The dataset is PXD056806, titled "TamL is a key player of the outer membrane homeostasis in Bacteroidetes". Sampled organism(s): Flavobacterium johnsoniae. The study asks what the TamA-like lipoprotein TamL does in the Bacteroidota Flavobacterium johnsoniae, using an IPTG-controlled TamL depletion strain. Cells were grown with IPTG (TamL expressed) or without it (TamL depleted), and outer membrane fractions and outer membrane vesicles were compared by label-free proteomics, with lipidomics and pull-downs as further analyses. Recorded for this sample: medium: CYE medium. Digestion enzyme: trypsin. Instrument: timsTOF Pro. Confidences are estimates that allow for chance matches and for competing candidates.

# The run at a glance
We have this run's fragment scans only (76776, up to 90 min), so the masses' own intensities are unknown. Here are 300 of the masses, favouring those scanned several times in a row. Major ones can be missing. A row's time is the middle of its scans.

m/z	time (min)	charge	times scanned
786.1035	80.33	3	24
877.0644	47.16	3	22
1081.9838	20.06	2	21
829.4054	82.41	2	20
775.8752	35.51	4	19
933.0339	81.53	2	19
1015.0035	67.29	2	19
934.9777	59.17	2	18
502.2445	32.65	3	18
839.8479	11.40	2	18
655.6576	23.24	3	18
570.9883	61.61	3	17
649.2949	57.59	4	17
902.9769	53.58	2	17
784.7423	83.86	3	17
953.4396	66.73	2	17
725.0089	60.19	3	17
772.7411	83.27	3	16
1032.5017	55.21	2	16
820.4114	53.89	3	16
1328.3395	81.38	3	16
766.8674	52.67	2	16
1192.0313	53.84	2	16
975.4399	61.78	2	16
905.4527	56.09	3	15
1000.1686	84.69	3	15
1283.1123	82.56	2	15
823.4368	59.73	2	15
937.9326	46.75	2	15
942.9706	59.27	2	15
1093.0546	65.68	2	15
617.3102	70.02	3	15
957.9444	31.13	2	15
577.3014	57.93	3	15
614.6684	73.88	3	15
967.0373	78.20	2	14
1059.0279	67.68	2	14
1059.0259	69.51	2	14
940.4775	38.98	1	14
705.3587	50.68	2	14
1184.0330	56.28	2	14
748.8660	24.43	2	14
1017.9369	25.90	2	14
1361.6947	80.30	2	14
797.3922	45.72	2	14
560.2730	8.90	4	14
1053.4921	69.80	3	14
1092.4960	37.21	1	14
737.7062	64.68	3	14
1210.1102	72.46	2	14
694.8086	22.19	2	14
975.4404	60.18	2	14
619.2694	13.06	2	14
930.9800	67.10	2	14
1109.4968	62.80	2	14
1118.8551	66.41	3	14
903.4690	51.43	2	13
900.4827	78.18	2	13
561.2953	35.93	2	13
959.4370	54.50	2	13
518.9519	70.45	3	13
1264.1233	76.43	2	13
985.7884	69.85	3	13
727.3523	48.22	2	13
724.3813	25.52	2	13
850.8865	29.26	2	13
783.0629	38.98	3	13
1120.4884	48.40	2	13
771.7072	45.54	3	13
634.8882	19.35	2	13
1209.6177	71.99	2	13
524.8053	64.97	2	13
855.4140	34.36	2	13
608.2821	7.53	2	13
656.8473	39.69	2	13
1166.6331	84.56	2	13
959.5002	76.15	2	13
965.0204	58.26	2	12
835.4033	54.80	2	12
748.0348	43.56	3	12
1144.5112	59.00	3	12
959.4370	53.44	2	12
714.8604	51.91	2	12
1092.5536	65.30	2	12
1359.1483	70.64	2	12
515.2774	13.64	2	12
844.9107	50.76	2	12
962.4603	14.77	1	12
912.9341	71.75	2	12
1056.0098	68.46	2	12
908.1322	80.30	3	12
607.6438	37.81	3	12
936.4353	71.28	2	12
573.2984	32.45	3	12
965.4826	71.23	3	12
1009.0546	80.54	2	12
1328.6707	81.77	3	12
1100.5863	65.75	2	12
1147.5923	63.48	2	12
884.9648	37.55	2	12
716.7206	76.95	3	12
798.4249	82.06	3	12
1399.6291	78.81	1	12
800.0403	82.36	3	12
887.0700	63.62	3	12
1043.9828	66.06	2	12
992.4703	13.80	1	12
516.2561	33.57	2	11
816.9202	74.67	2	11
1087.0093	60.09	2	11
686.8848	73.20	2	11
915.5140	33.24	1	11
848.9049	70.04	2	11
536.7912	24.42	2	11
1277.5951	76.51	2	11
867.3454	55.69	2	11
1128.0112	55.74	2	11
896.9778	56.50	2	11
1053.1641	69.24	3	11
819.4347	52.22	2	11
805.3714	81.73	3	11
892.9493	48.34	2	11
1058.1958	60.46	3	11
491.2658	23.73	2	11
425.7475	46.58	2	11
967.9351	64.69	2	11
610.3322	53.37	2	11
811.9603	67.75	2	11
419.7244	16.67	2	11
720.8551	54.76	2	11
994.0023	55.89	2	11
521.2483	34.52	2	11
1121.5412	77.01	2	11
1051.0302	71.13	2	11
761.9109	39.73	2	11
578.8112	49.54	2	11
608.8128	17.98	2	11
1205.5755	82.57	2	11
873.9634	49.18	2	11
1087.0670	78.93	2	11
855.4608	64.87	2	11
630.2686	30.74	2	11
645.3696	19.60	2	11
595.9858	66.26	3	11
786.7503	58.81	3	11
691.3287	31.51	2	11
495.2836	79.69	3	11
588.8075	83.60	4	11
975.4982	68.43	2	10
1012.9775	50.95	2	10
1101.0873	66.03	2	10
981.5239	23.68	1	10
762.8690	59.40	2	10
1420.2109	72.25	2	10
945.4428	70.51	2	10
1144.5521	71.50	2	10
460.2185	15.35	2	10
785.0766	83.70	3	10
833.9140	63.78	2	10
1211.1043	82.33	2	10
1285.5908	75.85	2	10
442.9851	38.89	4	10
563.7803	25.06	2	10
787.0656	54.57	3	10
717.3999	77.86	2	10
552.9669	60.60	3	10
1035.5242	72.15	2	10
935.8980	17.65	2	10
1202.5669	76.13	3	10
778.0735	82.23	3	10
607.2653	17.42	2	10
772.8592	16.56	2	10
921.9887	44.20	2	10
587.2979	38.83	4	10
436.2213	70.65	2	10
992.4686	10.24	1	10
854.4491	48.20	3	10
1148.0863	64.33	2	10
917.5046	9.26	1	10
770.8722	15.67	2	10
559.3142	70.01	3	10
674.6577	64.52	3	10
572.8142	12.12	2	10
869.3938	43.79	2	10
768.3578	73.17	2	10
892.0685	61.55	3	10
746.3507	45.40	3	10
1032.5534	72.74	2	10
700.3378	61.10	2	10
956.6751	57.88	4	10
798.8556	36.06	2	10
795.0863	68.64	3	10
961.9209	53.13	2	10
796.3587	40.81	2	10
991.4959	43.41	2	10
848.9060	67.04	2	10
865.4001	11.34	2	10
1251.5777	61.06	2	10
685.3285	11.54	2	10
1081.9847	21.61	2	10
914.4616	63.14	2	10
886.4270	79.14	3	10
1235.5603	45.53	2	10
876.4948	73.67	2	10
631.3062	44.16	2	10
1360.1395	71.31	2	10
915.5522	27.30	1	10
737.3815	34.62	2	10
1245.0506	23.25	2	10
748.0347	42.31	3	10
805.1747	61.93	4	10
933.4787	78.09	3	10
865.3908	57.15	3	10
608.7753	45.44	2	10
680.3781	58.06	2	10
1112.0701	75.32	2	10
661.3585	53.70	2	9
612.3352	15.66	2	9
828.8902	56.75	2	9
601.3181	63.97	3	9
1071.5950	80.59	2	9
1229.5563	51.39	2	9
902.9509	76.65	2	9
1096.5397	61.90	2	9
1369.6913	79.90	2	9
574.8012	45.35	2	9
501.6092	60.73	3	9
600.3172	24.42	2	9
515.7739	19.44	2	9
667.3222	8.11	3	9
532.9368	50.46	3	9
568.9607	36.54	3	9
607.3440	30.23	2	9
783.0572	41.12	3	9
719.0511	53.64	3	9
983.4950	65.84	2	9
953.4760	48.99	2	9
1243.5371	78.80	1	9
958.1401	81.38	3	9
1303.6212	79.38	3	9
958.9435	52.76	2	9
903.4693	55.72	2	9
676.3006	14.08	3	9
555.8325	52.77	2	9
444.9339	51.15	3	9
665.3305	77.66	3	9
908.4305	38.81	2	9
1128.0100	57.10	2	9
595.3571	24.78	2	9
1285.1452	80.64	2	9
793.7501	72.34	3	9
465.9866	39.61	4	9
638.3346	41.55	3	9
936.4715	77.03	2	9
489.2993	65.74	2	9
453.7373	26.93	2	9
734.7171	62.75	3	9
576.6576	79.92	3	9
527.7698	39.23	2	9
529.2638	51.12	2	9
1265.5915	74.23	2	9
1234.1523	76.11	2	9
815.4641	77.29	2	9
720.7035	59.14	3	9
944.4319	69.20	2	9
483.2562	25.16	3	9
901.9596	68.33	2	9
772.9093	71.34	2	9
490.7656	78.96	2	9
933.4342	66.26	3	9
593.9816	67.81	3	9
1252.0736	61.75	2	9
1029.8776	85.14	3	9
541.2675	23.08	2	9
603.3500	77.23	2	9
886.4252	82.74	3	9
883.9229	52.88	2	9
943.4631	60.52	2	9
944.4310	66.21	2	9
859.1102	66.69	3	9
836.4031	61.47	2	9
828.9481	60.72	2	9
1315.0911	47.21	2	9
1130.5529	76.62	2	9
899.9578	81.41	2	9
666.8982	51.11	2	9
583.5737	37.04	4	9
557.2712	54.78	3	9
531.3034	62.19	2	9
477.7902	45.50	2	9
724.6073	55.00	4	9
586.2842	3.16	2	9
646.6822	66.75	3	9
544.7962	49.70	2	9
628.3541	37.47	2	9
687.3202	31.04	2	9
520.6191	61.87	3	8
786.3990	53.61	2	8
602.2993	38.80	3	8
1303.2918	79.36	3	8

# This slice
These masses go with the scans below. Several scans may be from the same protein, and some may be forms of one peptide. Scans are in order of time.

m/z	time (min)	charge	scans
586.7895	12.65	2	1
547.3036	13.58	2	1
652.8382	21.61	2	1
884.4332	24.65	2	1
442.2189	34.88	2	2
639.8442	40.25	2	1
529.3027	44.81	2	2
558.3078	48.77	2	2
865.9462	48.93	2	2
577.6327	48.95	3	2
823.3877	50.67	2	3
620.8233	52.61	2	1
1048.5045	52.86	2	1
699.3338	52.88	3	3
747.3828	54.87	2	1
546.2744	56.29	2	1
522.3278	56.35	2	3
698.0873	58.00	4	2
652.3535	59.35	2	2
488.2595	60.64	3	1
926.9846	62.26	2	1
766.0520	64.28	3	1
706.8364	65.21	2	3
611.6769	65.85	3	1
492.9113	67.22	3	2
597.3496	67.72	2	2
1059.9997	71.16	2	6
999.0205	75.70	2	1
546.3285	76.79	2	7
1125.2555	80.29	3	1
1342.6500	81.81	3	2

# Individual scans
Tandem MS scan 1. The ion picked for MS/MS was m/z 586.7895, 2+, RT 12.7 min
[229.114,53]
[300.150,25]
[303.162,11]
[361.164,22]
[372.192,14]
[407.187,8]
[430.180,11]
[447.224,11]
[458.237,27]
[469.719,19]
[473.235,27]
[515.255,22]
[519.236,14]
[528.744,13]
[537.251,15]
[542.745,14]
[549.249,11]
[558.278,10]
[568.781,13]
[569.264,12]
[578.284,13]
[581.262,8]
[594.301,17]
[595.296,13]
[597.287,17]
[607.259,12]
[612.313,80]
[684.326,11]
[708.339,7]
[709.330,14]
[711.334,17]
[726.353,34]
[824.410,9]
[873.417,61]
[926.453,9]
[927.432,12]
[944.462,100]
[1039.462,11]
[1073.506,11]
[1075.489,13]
Call: VEAFNPGHSSK
Confidence: firm
Protein: Cystathionine beta-synthase (SAMN05444388_105302, A0A1M7BDV7)
Identified fragments: 458.24 y4; 515.26 y5; 612.31 y6; 726.35 y7; 873.42 y8; 944.46 y9; 1073.51 y10; 537.25 y10++; 229.11 b2; 300.15 b3; 447.22 b4; 303.16 y3-H2O; 594.30 y6-H2O; 708.34 y7-H2O; 709.33 y7-NH3; 926.45 y9-H2O; 927.43 y9-NH3; 528.74 y10-NH3++; 578.28 p-NH3++

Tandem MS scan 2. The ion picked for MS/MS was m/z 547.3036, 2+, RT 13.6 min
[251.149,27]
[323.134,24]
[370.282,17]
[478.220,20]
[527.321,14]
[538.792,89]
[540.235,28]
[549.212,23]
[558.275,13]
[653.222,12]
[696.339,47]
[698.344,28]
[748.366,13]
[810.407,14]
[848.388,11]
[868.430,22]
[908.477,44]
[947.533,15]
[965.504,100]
Call: KGVIEQTYR
Confidence: firm
Protein: sulfate adenylyltransferase (BKM63_08505, A0A1J7BW58)
Identified fragments: 696.34 y5; 908.48 y7; 965.50 y8; 527.32 b5; 538.79 p-NH3++

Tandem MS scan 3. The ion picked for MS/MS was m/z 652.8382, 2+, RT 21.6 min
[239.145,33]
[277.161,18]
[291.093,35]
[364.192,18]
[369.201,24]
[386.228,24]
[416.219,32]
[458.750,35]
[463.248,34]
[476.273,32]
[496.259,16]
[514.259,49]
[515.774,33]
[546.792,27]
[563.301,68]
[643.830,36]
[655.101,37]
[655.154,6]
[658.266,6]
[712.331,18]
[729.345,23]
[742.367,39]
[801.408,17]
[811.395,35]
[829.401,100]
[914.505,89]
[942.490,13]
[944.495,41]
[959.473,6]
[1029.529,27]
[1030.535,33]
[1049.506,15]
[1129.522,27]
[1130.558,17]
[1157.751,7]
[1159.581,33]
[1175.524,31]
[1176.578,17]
Call: VREEIDSLSEK
Confidence: firm
Protein: Phage shock protein C (PspC) family protein (SAMN05444388_103178, A0A1M5KR65)
Identified fragments: 476.27 y4; 563.30 y5; 1049.51 y9; 514.26 b4; 742.37 b6; 829.40 b7; 942.49 b8; 1029.53 b9; 496.26 b4-H2O; 811.40 b7-H2O; 801.41 a7; 643.83 p-H2O++; 1030.54 b9 isotope

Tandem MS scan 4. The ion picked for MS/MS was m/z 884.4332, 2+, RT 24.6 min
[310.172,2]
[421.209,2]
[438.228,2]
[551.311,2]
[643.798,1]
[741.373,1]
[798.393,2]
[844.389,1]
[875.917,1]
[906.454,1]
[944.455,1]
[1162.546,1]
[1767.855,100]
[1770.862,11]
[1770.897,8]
Call: TADGDIDRQTGSIQYK
Confidence: good
Protein: Efflux transporter, RND family, MFP subunit (Fjoh_3238, A5FEV9)
Identified fragments: 310.17 y2; 438.23 y3; 551.31 y4; 421.21 y3-NH3; 906.45 y8-H2O; 875.92 p-NH3++

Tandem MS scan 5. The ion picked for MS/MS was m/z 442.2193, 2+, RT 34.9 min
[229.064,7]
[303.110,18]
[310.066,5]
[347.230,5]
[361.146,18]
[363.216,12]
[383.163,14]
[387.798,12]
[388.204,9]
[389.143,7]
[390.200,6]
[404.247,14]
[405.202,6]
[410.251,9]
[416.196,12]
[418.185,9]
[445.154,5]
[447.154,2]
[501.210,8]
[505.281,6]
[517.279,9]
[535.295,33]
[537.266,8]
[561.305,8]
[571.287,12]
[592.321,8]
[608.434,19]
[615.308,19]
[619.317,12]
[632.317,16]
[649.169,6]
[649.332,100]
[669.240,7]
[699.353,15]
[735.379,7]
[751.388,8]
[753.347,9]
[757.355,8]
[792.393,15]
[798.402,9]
Call: SFNMGISK
Confidence: firm
Protein: Glycosyltransferase, catalytic subunit of cellulose synthase and poly-beta-1,6-N-acetylglucosamine synthase (SAMN05444388_104113, A0A1M5MCW5)
Identified fragments: 347.23 y3; 404.25 y4; 535.30 y5; 649.33 y6; 517.28 y5-H2O; 632.32 y6-NH3; 303.11 internal-NMG; 416.20 internal-NMGI

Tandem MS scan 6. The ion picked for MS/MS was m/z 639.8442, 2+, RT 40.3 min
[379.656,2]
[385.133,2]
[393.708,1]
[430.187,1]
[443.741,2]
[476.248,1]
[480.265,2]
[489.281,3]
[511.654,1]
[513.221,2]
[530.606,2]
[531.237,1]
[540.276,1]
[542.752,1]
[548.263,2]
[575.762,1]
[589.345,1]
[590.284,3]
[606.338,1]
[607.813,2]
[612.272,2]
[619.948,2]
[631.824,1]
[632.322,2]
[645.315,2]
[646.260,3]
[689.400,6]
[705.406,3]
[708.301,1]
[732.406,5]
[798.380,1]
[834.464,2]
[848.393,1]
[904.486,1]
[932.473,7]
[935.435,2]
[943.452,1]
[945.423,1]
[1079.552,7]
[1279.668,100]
Call: AKFENPQGFIK
Confidence: good
Protein: Efflux transporter, RND family, MFP subunit (Fjoh_3238, A5FEV9)
Identified fragments: 689.40 y6; 932.47 y8; 1079.55 y9; 540.28 y9++; 476.25 b4; 590.28 b5; 393.71 y7-NH3++; 798.38 b7-NH3

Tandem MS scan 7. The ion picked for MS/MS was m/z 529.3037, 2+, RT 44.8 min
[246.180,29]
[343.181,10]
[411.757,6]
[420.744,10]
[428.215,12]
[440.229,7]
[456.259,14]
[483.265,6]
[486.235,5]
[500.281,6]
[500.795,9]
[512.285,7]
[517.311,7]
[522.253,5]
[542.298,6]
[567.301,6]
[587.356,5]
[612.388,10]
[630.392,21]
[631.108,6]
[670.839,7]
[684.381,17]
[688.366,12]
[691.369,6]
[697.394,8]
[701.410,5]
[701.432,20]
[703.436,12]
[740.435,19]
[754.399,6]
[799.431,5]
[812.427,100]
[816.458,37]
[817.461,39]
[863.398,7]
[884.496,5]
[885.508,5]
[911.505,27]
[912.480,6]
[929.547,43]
Call: GALDALRDVK
Confidence: firm
Protein: Fused isobutyryl-CoA mutase (icmF, A5FHG1)
Identified fragments: 246.18 y2; 517.31 y4; 630.39 y5; 701.43 y6; 816.46 y7; 929.55 y8; 500.80 y9++; 428.22 b5; 697.39 b7; 812.43 b8; 911.51 b9; 456.26 b9++; 500.28 y4-NH3; 612.39 y5-H2O; 799.43 y7-NH3; 817.46 y7 isotope

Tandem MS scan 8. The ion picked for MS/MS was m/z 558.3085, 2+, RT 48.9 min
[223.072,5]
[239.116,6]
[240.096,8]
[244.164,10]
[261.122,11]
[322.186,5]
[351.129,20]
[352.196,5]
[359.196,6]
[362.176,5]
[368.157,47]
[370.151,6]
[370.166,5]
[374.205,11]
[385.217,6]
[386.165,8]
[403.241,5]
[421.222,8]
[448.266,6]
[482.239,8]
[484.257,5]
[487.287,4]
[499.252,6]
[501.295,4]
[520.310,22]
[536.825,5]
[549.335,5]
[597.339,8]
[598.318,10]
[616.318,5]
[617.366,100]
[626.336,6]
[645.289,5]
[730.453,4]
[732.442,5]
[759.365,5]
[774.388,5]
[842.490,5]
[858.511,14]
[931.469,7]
Call: EQQIPYIPK
Confidence: firm
Protein: Fused isobutyryl-CoA mutase (icmF, A5FHG1)
Identified fragments: 244.16 y2; 520.31 y4; 617.37 y5; 730.45 y6; 858.51 y7; 386.17 b3; 499.25 b4; 759.37 b6; 240.10 b2-H2O; 368.16 b3-H2O; 261.12 internal-PY; 374.21 internal-IPY

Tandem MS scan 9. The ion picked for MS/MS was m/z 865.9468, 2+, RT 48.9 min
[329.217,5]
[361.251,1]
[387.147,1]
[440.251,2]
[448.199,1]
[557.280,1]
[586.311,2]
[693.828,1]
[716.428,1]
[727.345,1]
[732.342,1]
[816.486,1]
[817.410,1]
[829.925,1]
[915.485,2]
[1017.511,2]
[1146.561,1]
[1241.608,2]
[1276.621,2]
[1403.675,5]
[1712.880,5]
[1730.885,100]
Call: SKIQEESLYYETLK
Confidence: good
Protein: Fused isobutyryl-CoA mutase (icmF, A5FHG1)
Identified fragments: 361.25 y3; 329.22 b3; 586.31 b5; 915.49 b8; 1241.61 b10; 440.25 b4-NH3; 727.35 b12-H2O++; 1730.89 p

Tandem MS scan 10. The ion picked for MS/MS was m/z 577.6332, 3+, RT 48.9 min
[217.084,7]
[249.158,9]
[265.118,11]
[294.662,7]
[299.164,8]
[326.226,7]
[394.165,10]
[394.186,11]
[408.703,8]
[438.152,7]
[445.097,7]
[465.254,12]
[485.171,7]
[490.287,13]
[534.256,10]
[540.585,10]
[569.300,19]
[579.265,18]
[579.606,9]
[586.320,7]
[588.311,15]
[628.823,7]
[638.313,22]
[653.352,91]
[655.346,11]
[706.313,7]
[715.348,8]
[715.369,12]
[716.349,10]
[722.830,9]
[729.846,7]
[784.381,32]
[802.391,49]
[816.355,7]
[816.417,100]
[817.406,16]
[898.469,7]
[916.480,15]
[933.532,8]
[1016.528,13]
Call: SKIQEESLYYETLK
Confidence: good
Protein: Fused isobutyryl-CoA mutase (icmF, A5FHG1)
Identified fragments: 490.29 y4; 653.35 y5; 816.42 y6; 408.70 y6++; 465.25 y7++; 1016.53 y8; 586.32 b5; 715.37 b6; 802.39 b7; 569.30 b5-NH3; 784.38 b7-H2O; 898.47 b8-NH3; 217.08 internal-ES

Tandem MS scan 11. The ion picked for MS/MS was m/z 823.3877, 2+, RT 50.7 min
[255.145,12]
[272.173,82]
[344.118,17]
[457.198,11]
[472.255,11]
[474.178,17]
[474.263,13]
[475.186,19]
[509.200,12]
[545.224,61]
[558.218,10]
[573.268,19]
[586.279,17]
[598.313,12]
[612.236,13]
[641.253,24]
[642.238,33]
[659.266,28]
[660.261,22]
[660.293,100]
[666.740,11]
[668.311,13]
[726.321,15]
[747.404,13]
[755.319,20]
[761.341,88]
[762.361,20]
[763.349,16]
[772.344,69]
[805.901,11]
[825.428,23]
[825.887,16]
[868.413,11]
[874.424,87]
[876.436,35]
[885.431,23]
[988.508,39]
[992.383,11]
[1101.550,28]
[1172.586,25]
Call: TDADAANLLTSDADPR
Confidence: firm
Protein: Isocitrate lyase (Fjoh_1739, A5FJ46)
Identified fragments: 272.17 y2; 573.27 y5; 660.29 y6; 761.34 y7; 874.42 y8; 1101.55 y10; 1172.59 y11; 474.18 b5; 545.22 b6; 659.27 b7; 772.34 b8; 885.43 b9; 255.15 y2-NH3; 641.25 b7-H2O; 642.24 b7-NH3; 755.32 b8-NH3; 868.41 b9-NH3

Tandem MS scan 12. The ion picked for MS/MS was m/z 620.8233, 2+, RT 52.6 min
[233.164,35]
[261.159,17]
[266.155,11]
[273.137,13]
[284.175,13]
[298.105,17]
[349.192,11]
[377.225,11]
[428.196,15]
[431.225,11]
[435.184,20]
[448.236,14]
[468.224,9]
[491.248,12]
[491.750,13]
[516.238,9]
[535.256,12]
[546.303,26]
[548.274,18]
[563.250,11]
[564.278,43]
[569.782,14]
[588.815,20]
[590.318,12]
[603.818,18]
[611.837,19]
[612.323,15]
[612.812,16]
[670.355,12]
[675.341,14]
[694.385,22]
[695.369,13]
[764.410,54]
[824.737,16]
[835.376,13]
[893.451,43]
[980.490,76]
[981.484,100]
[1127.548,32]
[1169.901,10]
Call: LFSEAFVYHK
Confidence: firm
Protein: Glycosyltransferase, catalytic subunit of cellulose synthase and poly-beta-1,6-N-acetylglucosamine synthase (SAMN05444388_104113, A0A1M5MCW5)
Identified fragments: 284.18 y2; 546.30 y4; 764.41 y6; 893.45 y7; 980.49 y8; 1127.55 y9; 564.28 y9++; 261.16 b2; 548.27 b5; 233.16 a2; 435.18 internal-FSEA

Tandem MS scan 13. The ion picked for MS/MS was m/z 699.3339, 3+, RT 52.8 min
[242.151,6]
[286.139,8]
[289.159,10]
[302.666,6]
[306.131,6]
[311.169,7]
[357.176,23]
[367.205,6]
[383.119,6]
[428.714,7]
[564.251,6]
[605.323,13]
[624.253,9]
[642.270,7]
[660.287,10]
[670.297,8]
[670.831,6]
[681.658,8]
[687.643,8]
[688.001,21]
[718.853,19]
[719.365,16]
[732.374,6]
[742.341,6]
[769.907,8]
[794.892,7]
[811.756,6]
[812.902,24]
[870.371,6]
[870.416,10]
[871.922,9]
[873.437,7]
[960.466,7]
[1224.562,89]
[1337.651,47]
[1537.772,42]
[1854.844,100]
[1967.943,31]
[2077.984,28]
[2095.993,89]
Call: AGIDDSTVLPSGIAEHDENR
Confidence: firm
Protein: Fused isobutyryl-CoA mutase (icmF, A5FHG1)
Identified fragments: 289.16 y2; 670.30 y5; 870.37 y7; 564.25 y10++; 1224.56 y11; 1337.65 y12; 718.85 y13++; 1537.77 y14; 812.90 y15++; 870.42 y16++; 1854.84 y17; 1967.94 y18; 242.15 b3; 357.18 b4; 660.29 b7; 642.27 b7-H2O; 2095.99 p; 286.14 internal-GID

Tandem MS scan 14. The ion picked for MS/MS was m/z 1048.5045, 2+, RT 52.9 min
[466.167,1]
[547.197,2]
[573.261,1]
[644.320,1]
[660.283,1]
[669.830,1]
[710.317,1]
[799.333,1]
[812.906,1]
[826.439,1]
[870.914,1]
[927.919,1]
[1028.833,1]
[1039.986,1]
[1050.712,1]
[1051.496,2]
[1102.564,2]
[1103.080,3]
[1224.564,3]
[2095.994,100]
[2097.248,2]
Same neutral mass as scan 13, at another charge and at about the same time. The peaks in common include scan 13's b7, y11 and y15++.
Call: AGIDDSTVLPSGIAEHDENR
Confidence: good
Protein: Fused isobutyryl-CoA mutase (icmF, A5FHG1)
Identified fragments: 799.33 y6; 1224.56 y11; 812.91 y15++; 927.92 y17++; 660.28 b7; 1039.99 p-NH3++; 2095.99 p

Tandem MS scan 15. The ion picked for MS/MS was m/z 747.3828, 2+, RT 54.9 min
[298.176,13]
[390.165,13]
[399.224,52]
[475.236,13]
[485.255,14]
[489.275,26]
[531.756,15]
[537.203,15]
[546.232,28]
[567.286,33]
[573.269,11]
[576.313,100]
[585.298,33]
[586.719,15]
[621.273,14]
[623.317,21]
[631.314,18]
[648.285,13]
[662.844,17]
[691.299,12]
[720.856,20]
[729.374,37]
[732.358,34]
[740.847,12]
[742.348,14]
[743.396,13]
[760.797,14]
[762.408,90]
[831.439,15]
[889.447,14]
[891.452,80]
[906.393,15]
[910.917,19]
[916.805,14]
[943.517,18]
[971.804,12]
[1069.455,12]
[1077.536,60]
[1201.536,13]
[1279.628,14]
Call: LTTTWESVSSINR
Confidence: firm
Protein: Proprotein convertase, P (Fjoh_0798, A5FLU4)
Identified fragments: 489.28 y4; 576.31 y5; 762.41 y7; 891.45 y8; 1077.54 y9; 1279.63 y11; 732.36 b6; 631.31 y11-H2O++; 298.18 b3-H2O; 399.22 b4-H2O; 585.30 b5-H2O

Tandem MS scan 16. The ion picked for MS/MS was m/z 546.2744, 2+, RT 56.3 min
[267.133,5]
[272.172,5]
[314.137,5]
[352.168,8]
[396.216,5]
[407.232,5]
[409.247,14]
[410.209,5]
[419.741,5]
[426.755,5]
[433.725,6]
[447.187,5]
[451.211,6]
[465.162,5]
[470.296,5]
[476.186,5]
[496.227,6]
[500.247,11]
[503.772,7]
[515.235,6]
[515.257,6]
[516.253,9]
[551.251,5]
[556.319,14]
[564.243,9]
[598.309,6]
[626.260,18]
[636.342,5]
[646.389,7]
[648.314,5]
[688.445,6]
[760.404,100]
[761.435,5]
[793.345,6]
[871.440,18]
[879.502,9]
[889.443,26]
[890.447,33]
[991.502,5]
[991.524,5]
Call: TTEGFFYVK
Confidence: firm
Protein: Isocitrate lyase (Fjoh_1739, A5FJ46)
Identified fragments: 409.25 y3; 556.32 y4; 760.40 y6; 889.44 y7; 871.44 y7-H2O; 314.14 b3-H2O; 352.17 internal-GFF; 410.21 internal-FYV

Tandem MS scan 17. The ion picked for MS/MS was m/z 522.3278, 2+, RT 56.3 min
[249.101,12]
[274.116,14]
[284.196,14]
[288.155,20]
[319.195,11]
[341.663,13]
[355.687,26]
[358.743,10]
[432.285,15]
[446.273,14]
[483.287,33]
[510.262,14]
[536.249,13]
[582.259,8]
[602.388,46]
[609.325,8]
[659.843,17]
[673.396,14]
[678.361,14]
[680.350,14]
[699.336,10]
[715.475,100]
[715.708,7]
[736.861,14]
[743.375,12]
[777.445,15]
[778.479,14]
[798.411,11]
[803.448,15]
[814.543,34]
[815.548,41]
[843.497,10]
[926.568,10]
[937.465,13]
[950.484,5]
Call: TQVIGILATK
Confidence: firm
Protein: Glutamate racemase (murI, A0A1M5G2U2)
Identified fragments: 319.20 y3; 432.29 y4; 602.39 y6; 715.48 y7; 814.54 y8; 778.48 b8-H2O; 284.20 internal-IGI

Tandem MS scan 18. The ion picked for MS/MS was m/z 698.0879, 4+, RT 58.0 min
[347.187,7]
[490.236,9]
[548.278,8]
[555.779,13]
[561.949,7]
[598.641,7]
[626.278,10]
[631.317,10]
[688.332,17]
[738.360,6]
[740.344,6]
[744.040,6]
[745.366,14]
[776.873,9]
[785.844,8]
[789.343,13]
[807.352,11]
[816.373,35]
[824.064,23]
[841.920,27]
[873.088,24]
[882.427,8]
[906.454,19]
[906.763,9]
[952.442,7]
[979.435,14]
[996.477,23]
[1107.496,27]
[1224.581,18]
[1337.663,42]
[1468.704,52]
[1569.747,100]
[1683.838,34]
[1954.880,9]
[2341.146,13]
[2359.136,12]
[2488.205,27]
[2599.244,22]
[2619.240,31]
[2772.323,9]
Call: ATEEEKQYQITMLDNLHNFHEAK
Confidence: firm
Protein: Fused isobutyryl-CoA mutase (icmF, A5FHG1)
Identified fragments: 347.19 y3; 631.32 y5; 745.37 y6; 882.43 y7; 1224.58 y10; 1337.66 y11; 1468.70 y12; 490.24 y12+++; 1569.75 y13; 841.92 y14++; 744.04 y18+++; 2359.14 y19; 2488.21 y20; 873.09 y21+++; 906.76 y22+++; 816.37 b7; 979.44 b8; 1107.50 b9; 776.87 y13-NH3++; 2341.15 y19-H2O; 2599.24 y21-H2O

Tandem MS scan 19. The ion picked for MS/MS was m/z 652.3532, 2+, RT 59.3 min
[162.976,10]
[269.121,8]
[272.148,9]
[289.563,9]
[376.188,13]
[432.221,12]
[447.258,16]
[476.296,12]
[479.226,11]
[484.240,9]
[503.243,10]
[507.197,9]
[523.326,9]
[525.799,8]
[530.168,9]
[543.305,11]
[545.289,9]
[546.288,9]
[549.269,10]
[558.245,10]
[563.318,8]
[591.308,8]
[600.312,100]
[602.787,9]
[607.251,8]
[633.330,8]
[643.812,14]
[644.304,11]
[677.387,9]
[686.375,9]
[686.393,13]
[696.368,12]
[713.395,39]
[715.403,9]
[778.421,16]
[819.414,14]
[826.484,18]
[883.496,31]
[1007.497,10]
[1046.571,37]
Call: GSIYGLLGPNGAGK
Confidence: good
Protein: ABC-2 type transport system ATP-binding protein (SAMN05444388_102630, A0A1M5JP56)
Identified fragments: 600.31 y7; 713.40 y8; 826.48 y9; 883.50 y10; 1046.57 y11; 591.31 b6; 696.37 y8-NH3; 686.39 b7-H2O; 563.32 a6; 447.26 internal-IYGL

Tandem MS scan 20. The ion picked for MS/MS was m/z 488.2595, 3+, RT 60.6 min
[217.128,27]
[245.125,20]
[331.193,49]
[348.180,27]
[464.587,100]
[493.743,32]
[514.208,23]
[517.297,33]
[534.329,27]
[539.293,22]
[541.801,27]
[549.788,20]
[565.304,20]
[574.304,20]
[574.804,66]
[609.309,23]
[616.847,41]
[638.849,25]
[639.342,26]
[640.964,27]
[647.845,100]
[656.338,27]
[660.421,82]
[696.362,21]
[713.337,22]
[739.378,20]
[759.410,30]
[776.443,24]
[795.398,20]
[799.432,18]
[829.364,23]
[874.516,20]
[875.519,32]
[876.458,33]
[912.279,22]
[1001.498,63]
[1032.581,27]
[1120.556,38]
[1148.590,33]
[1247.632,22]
Call: APFDGTVDRIPFK
Confidence: firm
Protein: Efflux transporter, RND family, MFP subunit (Fjoh_3238, A5FEV9)
Identified fragments: 660.42 y5; 874.52 y7; 1032.58 y9; 574.30 y10++; 647.85 y11++; 696.36 y12++; 565.30 y10-H2O++; 638.85 y11-H2O++; 639.34 y11-NH3++

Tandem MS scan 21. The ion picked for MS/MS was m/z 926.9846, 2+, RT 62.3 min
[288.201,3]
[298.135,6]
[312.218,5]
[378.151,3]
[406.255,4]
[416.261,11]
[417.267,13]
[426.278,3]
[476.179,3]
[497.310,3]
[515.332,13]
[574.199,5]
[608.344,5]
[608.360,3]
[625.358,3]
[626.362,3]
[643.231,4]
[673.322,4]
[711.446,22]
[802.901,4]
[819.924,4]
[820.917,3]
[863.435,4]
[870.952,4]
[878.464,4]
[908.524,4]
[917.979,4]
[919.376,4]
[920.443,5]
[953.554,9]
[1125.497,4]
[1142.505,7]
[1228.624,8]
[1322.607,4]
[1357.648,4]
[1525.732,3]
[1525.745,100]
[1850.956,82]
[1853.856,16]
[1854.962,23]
Call: ITLPAEC(cam)DNQPVVQIR
Confidence: firm
Protein: Endonuclease/exonuclease/phosphatase (Fjoh_0074, A5FNW0)
Identified fragments: 288.20 y2; 416.26 y3; 515.33 y4; 711.45 y6; 953.55 y8; 1228.62 y10; 1357.65 y11; 1525.75 y13; 819.92 y14++; 625.36 b6; 1142.51 b10; 1125.50 b10-NH3; 917.98 p-H2O++

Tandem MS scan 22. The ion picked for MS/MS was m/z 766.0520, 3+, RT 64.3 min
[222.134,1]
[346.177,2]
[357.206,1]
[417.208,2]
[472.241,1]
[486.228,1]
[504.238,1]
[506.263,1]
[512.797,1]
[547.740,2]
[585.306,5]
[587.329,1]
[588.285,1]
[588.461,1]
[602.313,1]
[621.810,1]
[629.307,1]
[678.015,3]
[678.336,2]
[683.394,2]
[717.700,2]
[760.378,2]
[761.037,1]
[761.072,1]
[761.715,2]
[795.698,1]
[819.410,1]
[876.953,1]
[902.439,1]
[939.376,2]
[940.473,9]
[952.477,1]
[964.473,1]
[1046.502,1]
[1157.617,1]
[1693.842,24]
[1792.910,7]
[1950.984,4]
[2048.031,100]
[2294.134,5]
Call: FTPASVGSFTGSITHETTGAVTK
Confidence: good
Protein: Endonuclease/exonuclease/phosphatase (Fjoh_0074, A5FNW0)
Identified fragments: 472.24 y9++; 1157.62 y11; 1693.84 y17; 1792.91 y18; 940.47 y19++; 1950.98 y20; 2048.03 y21; 346.18 b3; 417.21 b4; 585.31 b6-H2O; 902.44 b18-H2O++; 760.38 p-NH3+++

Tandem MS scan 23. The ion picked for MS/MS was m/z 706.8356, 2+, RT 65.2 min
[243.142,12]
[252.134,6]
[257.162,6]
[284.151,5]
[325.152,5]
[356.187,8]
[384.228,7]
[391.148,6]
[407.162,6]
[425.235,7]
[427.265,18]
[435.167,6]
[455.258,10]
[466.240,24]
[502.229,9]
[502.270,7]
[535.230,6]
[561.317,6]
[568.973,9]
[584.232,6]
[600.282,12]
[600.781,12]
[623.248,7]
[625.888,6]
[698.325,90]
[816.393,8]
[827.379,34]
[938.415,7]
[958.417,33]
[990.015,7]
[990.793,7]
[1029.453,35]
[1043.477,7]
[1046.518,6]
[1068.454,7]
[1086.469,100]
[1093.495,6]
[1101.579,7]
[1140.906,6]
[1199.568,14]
Call: GGVLGAMETMYQR
Confidence: firm
Protein: Fused isobutyryl-CoA mutase (icmF, A5FHG1)
Identified fragments: 466.24 y3; 698.33 y5; 827.38 y6; 958.42 y7; 1029.45 y8; 1086.47 y9; 1199.57 y10; 600.28 y10++; 384.23 b5; 455.26 b6; 816.39 b9; 1068.45 y9-H2O; 535.23 y9-NH3++; 427.27 a6; 600.78 y10++ isotope

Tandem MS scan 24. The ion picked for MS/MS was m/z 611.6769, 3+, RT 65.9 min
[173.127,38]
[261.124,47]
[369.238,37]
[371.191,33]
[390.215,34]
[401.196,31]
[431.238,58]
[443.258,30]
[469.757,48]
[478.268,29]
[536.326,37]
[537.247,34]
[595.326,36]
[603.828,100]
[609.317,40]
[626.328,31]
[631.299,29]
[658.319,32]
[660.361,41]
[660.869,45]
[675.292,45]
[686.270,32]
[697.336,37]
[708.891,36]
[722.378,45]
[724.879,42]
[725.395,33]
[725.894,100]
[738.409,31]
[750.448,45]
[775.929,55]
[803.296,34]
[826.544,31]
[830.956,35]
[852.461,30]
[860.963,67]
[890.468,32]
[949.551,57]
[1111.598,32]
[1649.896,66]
Call: IATVELEQAQTLFNKK
Confidence: good
Protein: Efflux transporter, RND family, MFP subunit (Fjoh_3238, A5FEV9)
Identified fragments: 536.33 y4; 750.45 y6; 949.55 y8; 603.83 y10++; 660.36 y11++; 724.88 y12++; 431.24 y7-NH3++; 738.41 b7-H2O; 371.19 internal-LEQ; 390.22 internal-FNK; 660.87 y11++ isotope

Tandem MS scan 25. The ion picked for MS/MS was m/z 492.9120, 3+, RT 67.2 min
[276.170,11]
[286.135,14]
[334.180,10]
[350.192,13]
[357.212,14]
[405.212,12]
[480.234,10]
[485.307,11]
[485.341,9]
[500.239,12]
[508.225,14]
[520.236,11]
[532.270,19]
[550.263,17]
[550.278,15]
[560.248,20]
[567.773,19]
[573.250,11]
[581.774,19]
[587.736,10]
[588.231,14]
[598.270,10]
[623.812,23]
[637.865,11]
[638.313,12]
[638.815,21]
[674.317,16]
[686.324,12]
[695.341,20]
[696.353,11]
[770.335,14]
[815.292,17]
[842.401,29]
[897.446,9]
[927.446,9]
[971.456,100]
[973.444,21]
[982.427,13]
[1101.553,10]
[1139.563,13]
Call: VMFKEFYDELR
Confidence: firm
Protein: Endonuclease/exonuclease/phosphatase (Fjoh_0074, A5FNW0)
Identified fragments: 532.27 y4; 695.34 y5; 842.40 y6; 971.46 y7; 550.28 y8++; 623.81 y9++; 927.45 b7-H2O; 350.19 a3

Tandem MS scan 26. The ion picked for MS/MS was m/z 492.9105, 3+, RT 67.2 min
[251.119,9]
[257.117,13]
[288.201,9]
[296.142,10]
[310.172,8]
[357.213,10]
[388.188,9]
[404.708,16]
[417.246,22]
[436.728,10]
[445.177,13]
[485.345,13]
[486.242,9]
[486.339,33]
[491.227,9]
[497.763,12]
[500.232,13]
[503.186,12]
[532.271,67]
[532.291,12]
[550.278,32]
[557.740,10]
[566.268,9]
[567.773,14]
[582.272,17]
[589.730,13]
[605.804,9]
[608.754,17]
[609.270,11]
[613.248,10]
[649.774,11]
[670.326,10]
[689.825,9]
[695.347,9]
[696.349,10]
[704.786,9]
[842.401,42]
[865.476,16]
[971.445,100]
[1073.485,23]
Same precursor as scan 25 and at about the same time. Recurring here: that scan's y4, y6, y7 and y8++.
Call: VMFKEFYDELR
Confidence: firm
Protein: Endonuclease/exonuclease/phosphatase (Fjoh_0074, A5FNW0)
Identified fragments: 288.20 y2; 417.25 y3; 532.27 y4; 842.40 y6; 971.45 y7; 550.28 y8++

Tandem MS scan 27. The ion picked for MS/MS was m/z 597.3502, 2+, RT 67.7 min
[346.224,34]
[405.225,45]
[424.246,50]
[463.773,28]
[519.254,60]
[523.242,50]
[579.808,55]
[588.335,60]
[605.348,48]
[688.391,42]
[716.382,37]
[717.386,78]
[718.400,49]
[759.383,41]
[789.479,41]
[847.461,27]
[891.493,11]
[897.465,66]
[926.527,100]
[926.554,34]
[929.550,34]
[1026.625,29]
Call: none found

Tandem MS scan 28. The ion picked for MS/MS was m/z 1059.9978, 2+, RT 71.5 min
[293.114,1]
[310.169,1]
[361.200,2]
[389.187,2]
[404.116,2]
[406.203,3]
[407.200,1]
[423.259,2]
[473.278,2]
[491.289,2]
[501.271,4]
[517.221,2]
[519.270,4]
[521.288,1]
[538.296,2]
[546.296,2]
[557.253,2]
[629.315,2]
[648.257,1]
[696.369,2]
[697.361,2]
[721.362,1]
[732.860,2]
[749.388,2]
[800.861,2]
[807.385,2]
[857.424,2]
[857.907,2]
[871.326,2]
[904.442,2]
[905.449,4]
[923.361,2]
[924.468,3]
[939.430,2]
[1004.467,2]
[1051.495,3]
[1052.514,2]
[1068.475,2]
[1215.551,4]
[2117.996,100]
Call: EYLIQEQFENESADIYK
Confidence: firm
Protein: Lipoprotein (SAMN05444388_101863, A0A1M5HHE6)
Identified fragments: 423.26 y3; 538.30 y4; 696.37 y6; 939.43 y8; 1068.48 y9; 1215.55 y10; 800.86 y13++; 293.11 b2; 406.20 b3; 904.44 b7; 1051.50 b8; 807.39 y7-H2O; 905.45 y15-NH3++; 501.27 b4-H2O

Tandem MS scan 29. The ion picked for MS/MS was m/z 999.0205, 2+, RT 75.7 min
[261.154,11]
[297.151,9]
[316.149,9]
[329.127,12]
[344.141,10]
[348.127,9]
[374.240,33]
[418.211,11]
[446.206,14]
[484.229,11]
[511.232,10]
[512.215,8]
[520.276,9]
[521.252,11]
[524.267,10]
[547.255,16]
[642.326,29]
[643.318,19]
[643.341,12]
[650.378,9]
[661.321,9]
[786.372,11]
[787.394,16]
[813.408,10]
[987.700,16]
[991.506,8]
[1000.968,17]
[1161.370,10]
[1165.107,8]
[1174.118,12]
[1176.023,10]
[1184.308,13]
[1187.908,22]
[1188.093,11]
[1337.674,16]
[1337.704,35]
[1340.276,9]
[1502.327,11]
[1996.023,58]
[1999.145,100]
Call: MTNVTIGSTLDDVYILNK
Confidence: good
Protein: Efflux transporter, RND family, MFP subunit (Fjoh_3238, A5FEV9)
Identified fragments: 261.15 y2; 374.24 y3; 650.38 y5; 1337.70 y12; 446.21 b4; 547.26 b5; 329.13 b3-H2O; 642.33 b6-H2O; 643.32 b6-NH3; 786.37 b8-H2O; 418.21 a4

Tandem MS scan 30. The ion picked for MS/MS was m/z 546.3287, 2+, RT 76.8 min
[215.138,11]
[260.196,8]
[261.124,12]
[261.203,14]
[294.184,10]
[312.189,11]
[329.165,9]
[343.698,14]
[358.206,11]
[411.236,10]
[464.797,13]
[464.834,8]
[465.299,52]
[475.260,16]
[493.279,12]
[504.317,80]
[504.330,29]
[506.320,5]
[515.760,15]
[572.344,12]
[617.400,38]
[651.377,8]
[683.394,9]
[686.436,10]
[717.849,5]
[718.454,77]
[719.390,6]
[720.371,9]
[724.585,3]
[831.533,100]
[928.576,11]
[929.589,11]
Call: YPLTIPFIK
Confidence: firm
Protein: DUF4870 domain-containing protein (SAMN05444388_103176, A0A1M7DPI5)
Identified fragments: 260.20 y2; 504.32 y4; 617.40 y5; 718.45 y6; 831.53 y7; 928.58 y8; 464.80 y8++; 261.12 b2; 475.26 b4; 215.14 internal-LT; 294.18 internal-PLT-H2O; 312.19 internal-PLT

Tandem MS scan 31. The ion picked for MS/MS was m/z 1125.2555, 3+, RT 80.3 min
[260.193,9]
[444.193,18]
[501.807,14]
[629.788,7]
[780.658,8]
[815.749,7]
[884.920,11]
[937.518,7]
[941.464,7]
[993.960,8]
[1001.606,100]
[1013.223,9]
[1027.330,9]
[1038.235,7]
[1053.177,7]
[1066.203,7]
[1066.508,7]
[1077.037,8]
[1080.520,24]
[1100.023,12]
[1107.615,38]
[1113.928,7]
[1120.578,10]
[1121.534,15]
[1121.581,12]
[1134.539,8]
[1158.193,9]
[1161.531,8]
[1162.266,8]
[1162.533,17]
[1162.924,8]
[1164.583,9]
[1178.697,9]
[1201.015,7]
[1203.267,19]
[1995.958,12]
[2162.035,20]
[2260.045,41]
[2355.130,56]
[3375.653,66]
Call: SC(cam)PVSSTITNNPPAVNAGIDYTIPISTPFVLK
Confidence: tentative
Protein: Proprotein convertase, P (Fjoh_0798, A5FLU4), if the peptide is right
Identified fragments: 260.19 y2; 1001.61 y9; 444.19 b4; 1161.53 b11; 1995.96 b20; 2260.05 b22; 2355.13 b23-H2O

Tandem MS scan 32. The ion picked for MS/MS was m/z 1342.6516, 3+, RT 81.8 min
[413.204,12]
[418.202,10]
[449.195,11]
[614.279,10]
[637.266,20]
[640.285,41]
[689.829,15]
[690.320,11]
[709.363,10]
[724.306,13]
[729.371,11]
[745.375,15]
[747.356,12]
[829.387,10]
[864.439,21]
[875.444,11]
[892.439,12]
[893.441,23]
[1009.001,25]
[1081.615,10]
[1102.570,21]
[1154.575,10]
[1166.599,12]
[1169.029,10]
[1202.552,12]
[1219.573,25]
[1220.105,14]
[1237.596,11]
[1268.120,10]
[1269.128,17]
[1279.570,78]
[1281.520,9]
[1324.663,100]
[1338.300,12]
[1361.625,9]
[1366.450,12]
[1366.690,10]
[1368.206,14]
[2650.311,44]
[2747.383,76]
Call: LSTDGGLTFPITLASNTPNDGSEFVIVPESIESSTNC(cam)R
Confidence: good
Protein: Proprotein convertase, P (Fjoh_0798, A5FLU4)
Identified fragments: 449.20 y3; 637.27 y5; 724.31 y6; 1279.57 y11; 640.29 y11++; 689.83 y12++; 1169.03 y21++; 1219.57 y22++; 745.38 b8; 892.44 b9; 1102.57 b11; 2747.38 b27; 1361.63 y12-NH3; 413.20 internal-VPES

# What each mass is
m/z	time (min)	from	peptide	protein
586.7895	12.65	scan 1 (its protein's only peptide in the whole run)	VEAFNPGHSSK	Cystathionine beta-synthase (A0A1M7BDV7) (rests on one peptide)
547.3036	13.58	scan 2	KGVIEQTYR	sulfate adenylyltransferase (A0A1J7BW58)
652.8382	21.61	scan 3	VREEIDSLSEK	Phage shock protein C (PspC) family protein (A0A1M5KR65)
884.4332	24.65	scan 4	TADGDIDRQTGSIQYK	Efflux transporter, RND family, MFP subunit (A5FEV9)
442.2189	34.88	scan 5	SFNMGISK	Glycosyltransferase, catalytic subunit of cellulose synthase and poly-beta-1,6-N-acetylglucosamine synthase (A0A1M5MCW5)
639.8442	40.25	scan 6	AKFENPQGFIK	Efflux transporter, RND family, MFP subunit (A5FEV9)
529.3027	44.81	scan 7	GALDALRDVK	icmF
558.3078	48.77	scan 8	EQQIPYIPK	icmF
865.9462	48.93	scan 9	SKIQEESLYYETLK	icmF
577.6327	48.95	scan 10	SKIQEESLYYETLK	icmF
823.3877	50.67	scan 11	TDADAANLLTSDADPR	Isocitrate lyase (A5FJ46)
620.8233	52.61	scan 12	LFSEAFVYHK	Glycosyltransferase, catalytic subunit of cellulose synthase and poly-beta-1,6-N-acetylglucosamine synthase (A0A1M5MCW5)
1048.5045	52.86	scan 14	AGIDDSTVLPSGIAEHDENR	icmF
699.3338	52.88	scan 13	AGIDDSTVLPSGIAEHDENR	icmF
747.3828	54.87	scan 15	LTTTWESVSSINR	Proprotein convertase, P (A5FLU4)
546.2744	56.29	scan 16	TTEGFFYVK	Isocitrate lyase (A5FJ46)
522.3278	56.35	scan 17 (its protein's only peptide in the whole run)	TQVIGILATK	murI (rests on one peptide)
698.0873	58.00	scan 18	ATEEEKQYQITMLDNLHNFHEAK	icmF
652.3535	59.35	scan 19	GSIYGLLGPNGAGK	ABC-2 type transport system ATP-binding protein (A0A1M5JP56)
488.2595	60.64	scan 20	APFDGTVDRIPFK	Efflux transporter, RND family, MFP subunit (A5FEV9)
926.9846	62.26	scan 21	ITLPAEC(cam)DNQPVVQIR	Endonuclease/exonuclease/phosphatase (A5FNW0)
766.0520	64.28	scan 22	FTPASVGSFTGSITHETTGAVTK	Endonuclease/exonuclease/phosphatase (A5FNW0)
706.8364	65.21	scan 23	GGVLGAMETMYQR	icmF
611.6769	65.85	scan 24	IATVELEQAQTLFNKK	Efflux transporter, RND family, MFP subunit (A5FEV9)
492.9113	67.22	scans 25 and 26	VMFKEFYDELR	Endonuclease/exonuclease/phosphatase (A5FNW0)
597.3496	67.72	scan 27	not assigned	-
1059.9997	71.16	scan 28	EYLIQEQFENESADIYK	Lipoprotein (A0A1M5HHE6)
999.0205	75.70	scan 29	MTNVTIGSTLDDVYILNK	Efflux transporter, RND family, MFP subunit (A5FEV9)
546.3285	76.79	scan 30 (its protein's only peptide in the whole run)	YPLTIPFIK	DUF4870 domain-containing protein (A0A1M7DPI5) (rests on one peptide)
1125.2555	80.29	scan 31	SC(cam)PVSSTITNNPPAVNAGIDYTIPISTPFVLK (uncertain)	Proprotein convertase, P (A5FLU4), if the peptide is right
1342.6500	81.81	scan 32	LSTDGGLTFPITLASNTPNDGSEFVIVPESIESSTNC(cam)R	Proprotein convertase, P (A5FLU4)

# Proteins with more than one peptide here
- Scans 4, 6, 20, 24 and 29: 5 peptides of Efflux transporter, RND family, MFP subunit (Fjoh_3238, A5FEV9). These scans cover residues 116-131, 173-185, 249-275 and 319-336 of its 368 residues.
- Scans 5 and 12: 2 peptides of Glycosyltransferase, catalytic subunit of cellulose synthase and poly-beta-1,6-N-acetylglucosamine synthase (SAMN05444388_104113, A0A1M5MCW5). These scans cover residues 157-164 and 197-206 of its 332 residues.
- Scans 7, 8, 9, 10, 13, 14, 18 and 23: 6 peptides of Fused isobutyryl-CoA mutase (icmF, A5FHG1). These scans cover residues 2-10, 349-358, 478-497, 1019-1045 and 1075-1097 of its 1146 residues.
- Scans 11 and 16: 2 peptides of Isocitrate lyase (Fjoh_1739, A5FJ46). These scans cover residues 227-242 and 252-260 of its 426 residues.
- Scans 15 and 32: 2 peptides of Proprotein convertase, P (Fjoh_0798, A5FLU4). These scans cover residues 505-517 and 592-629 of its 886 residues. Scan 31 may belong here too.
- Scans 21, 22, 25 and 26: 3 peptides of Endonuclease/exonuclease/phosphatase (Fjoh_0074, A5FNW0). These scans cover residues 190-205, 425-447 and 844-854 of its 1133 residues.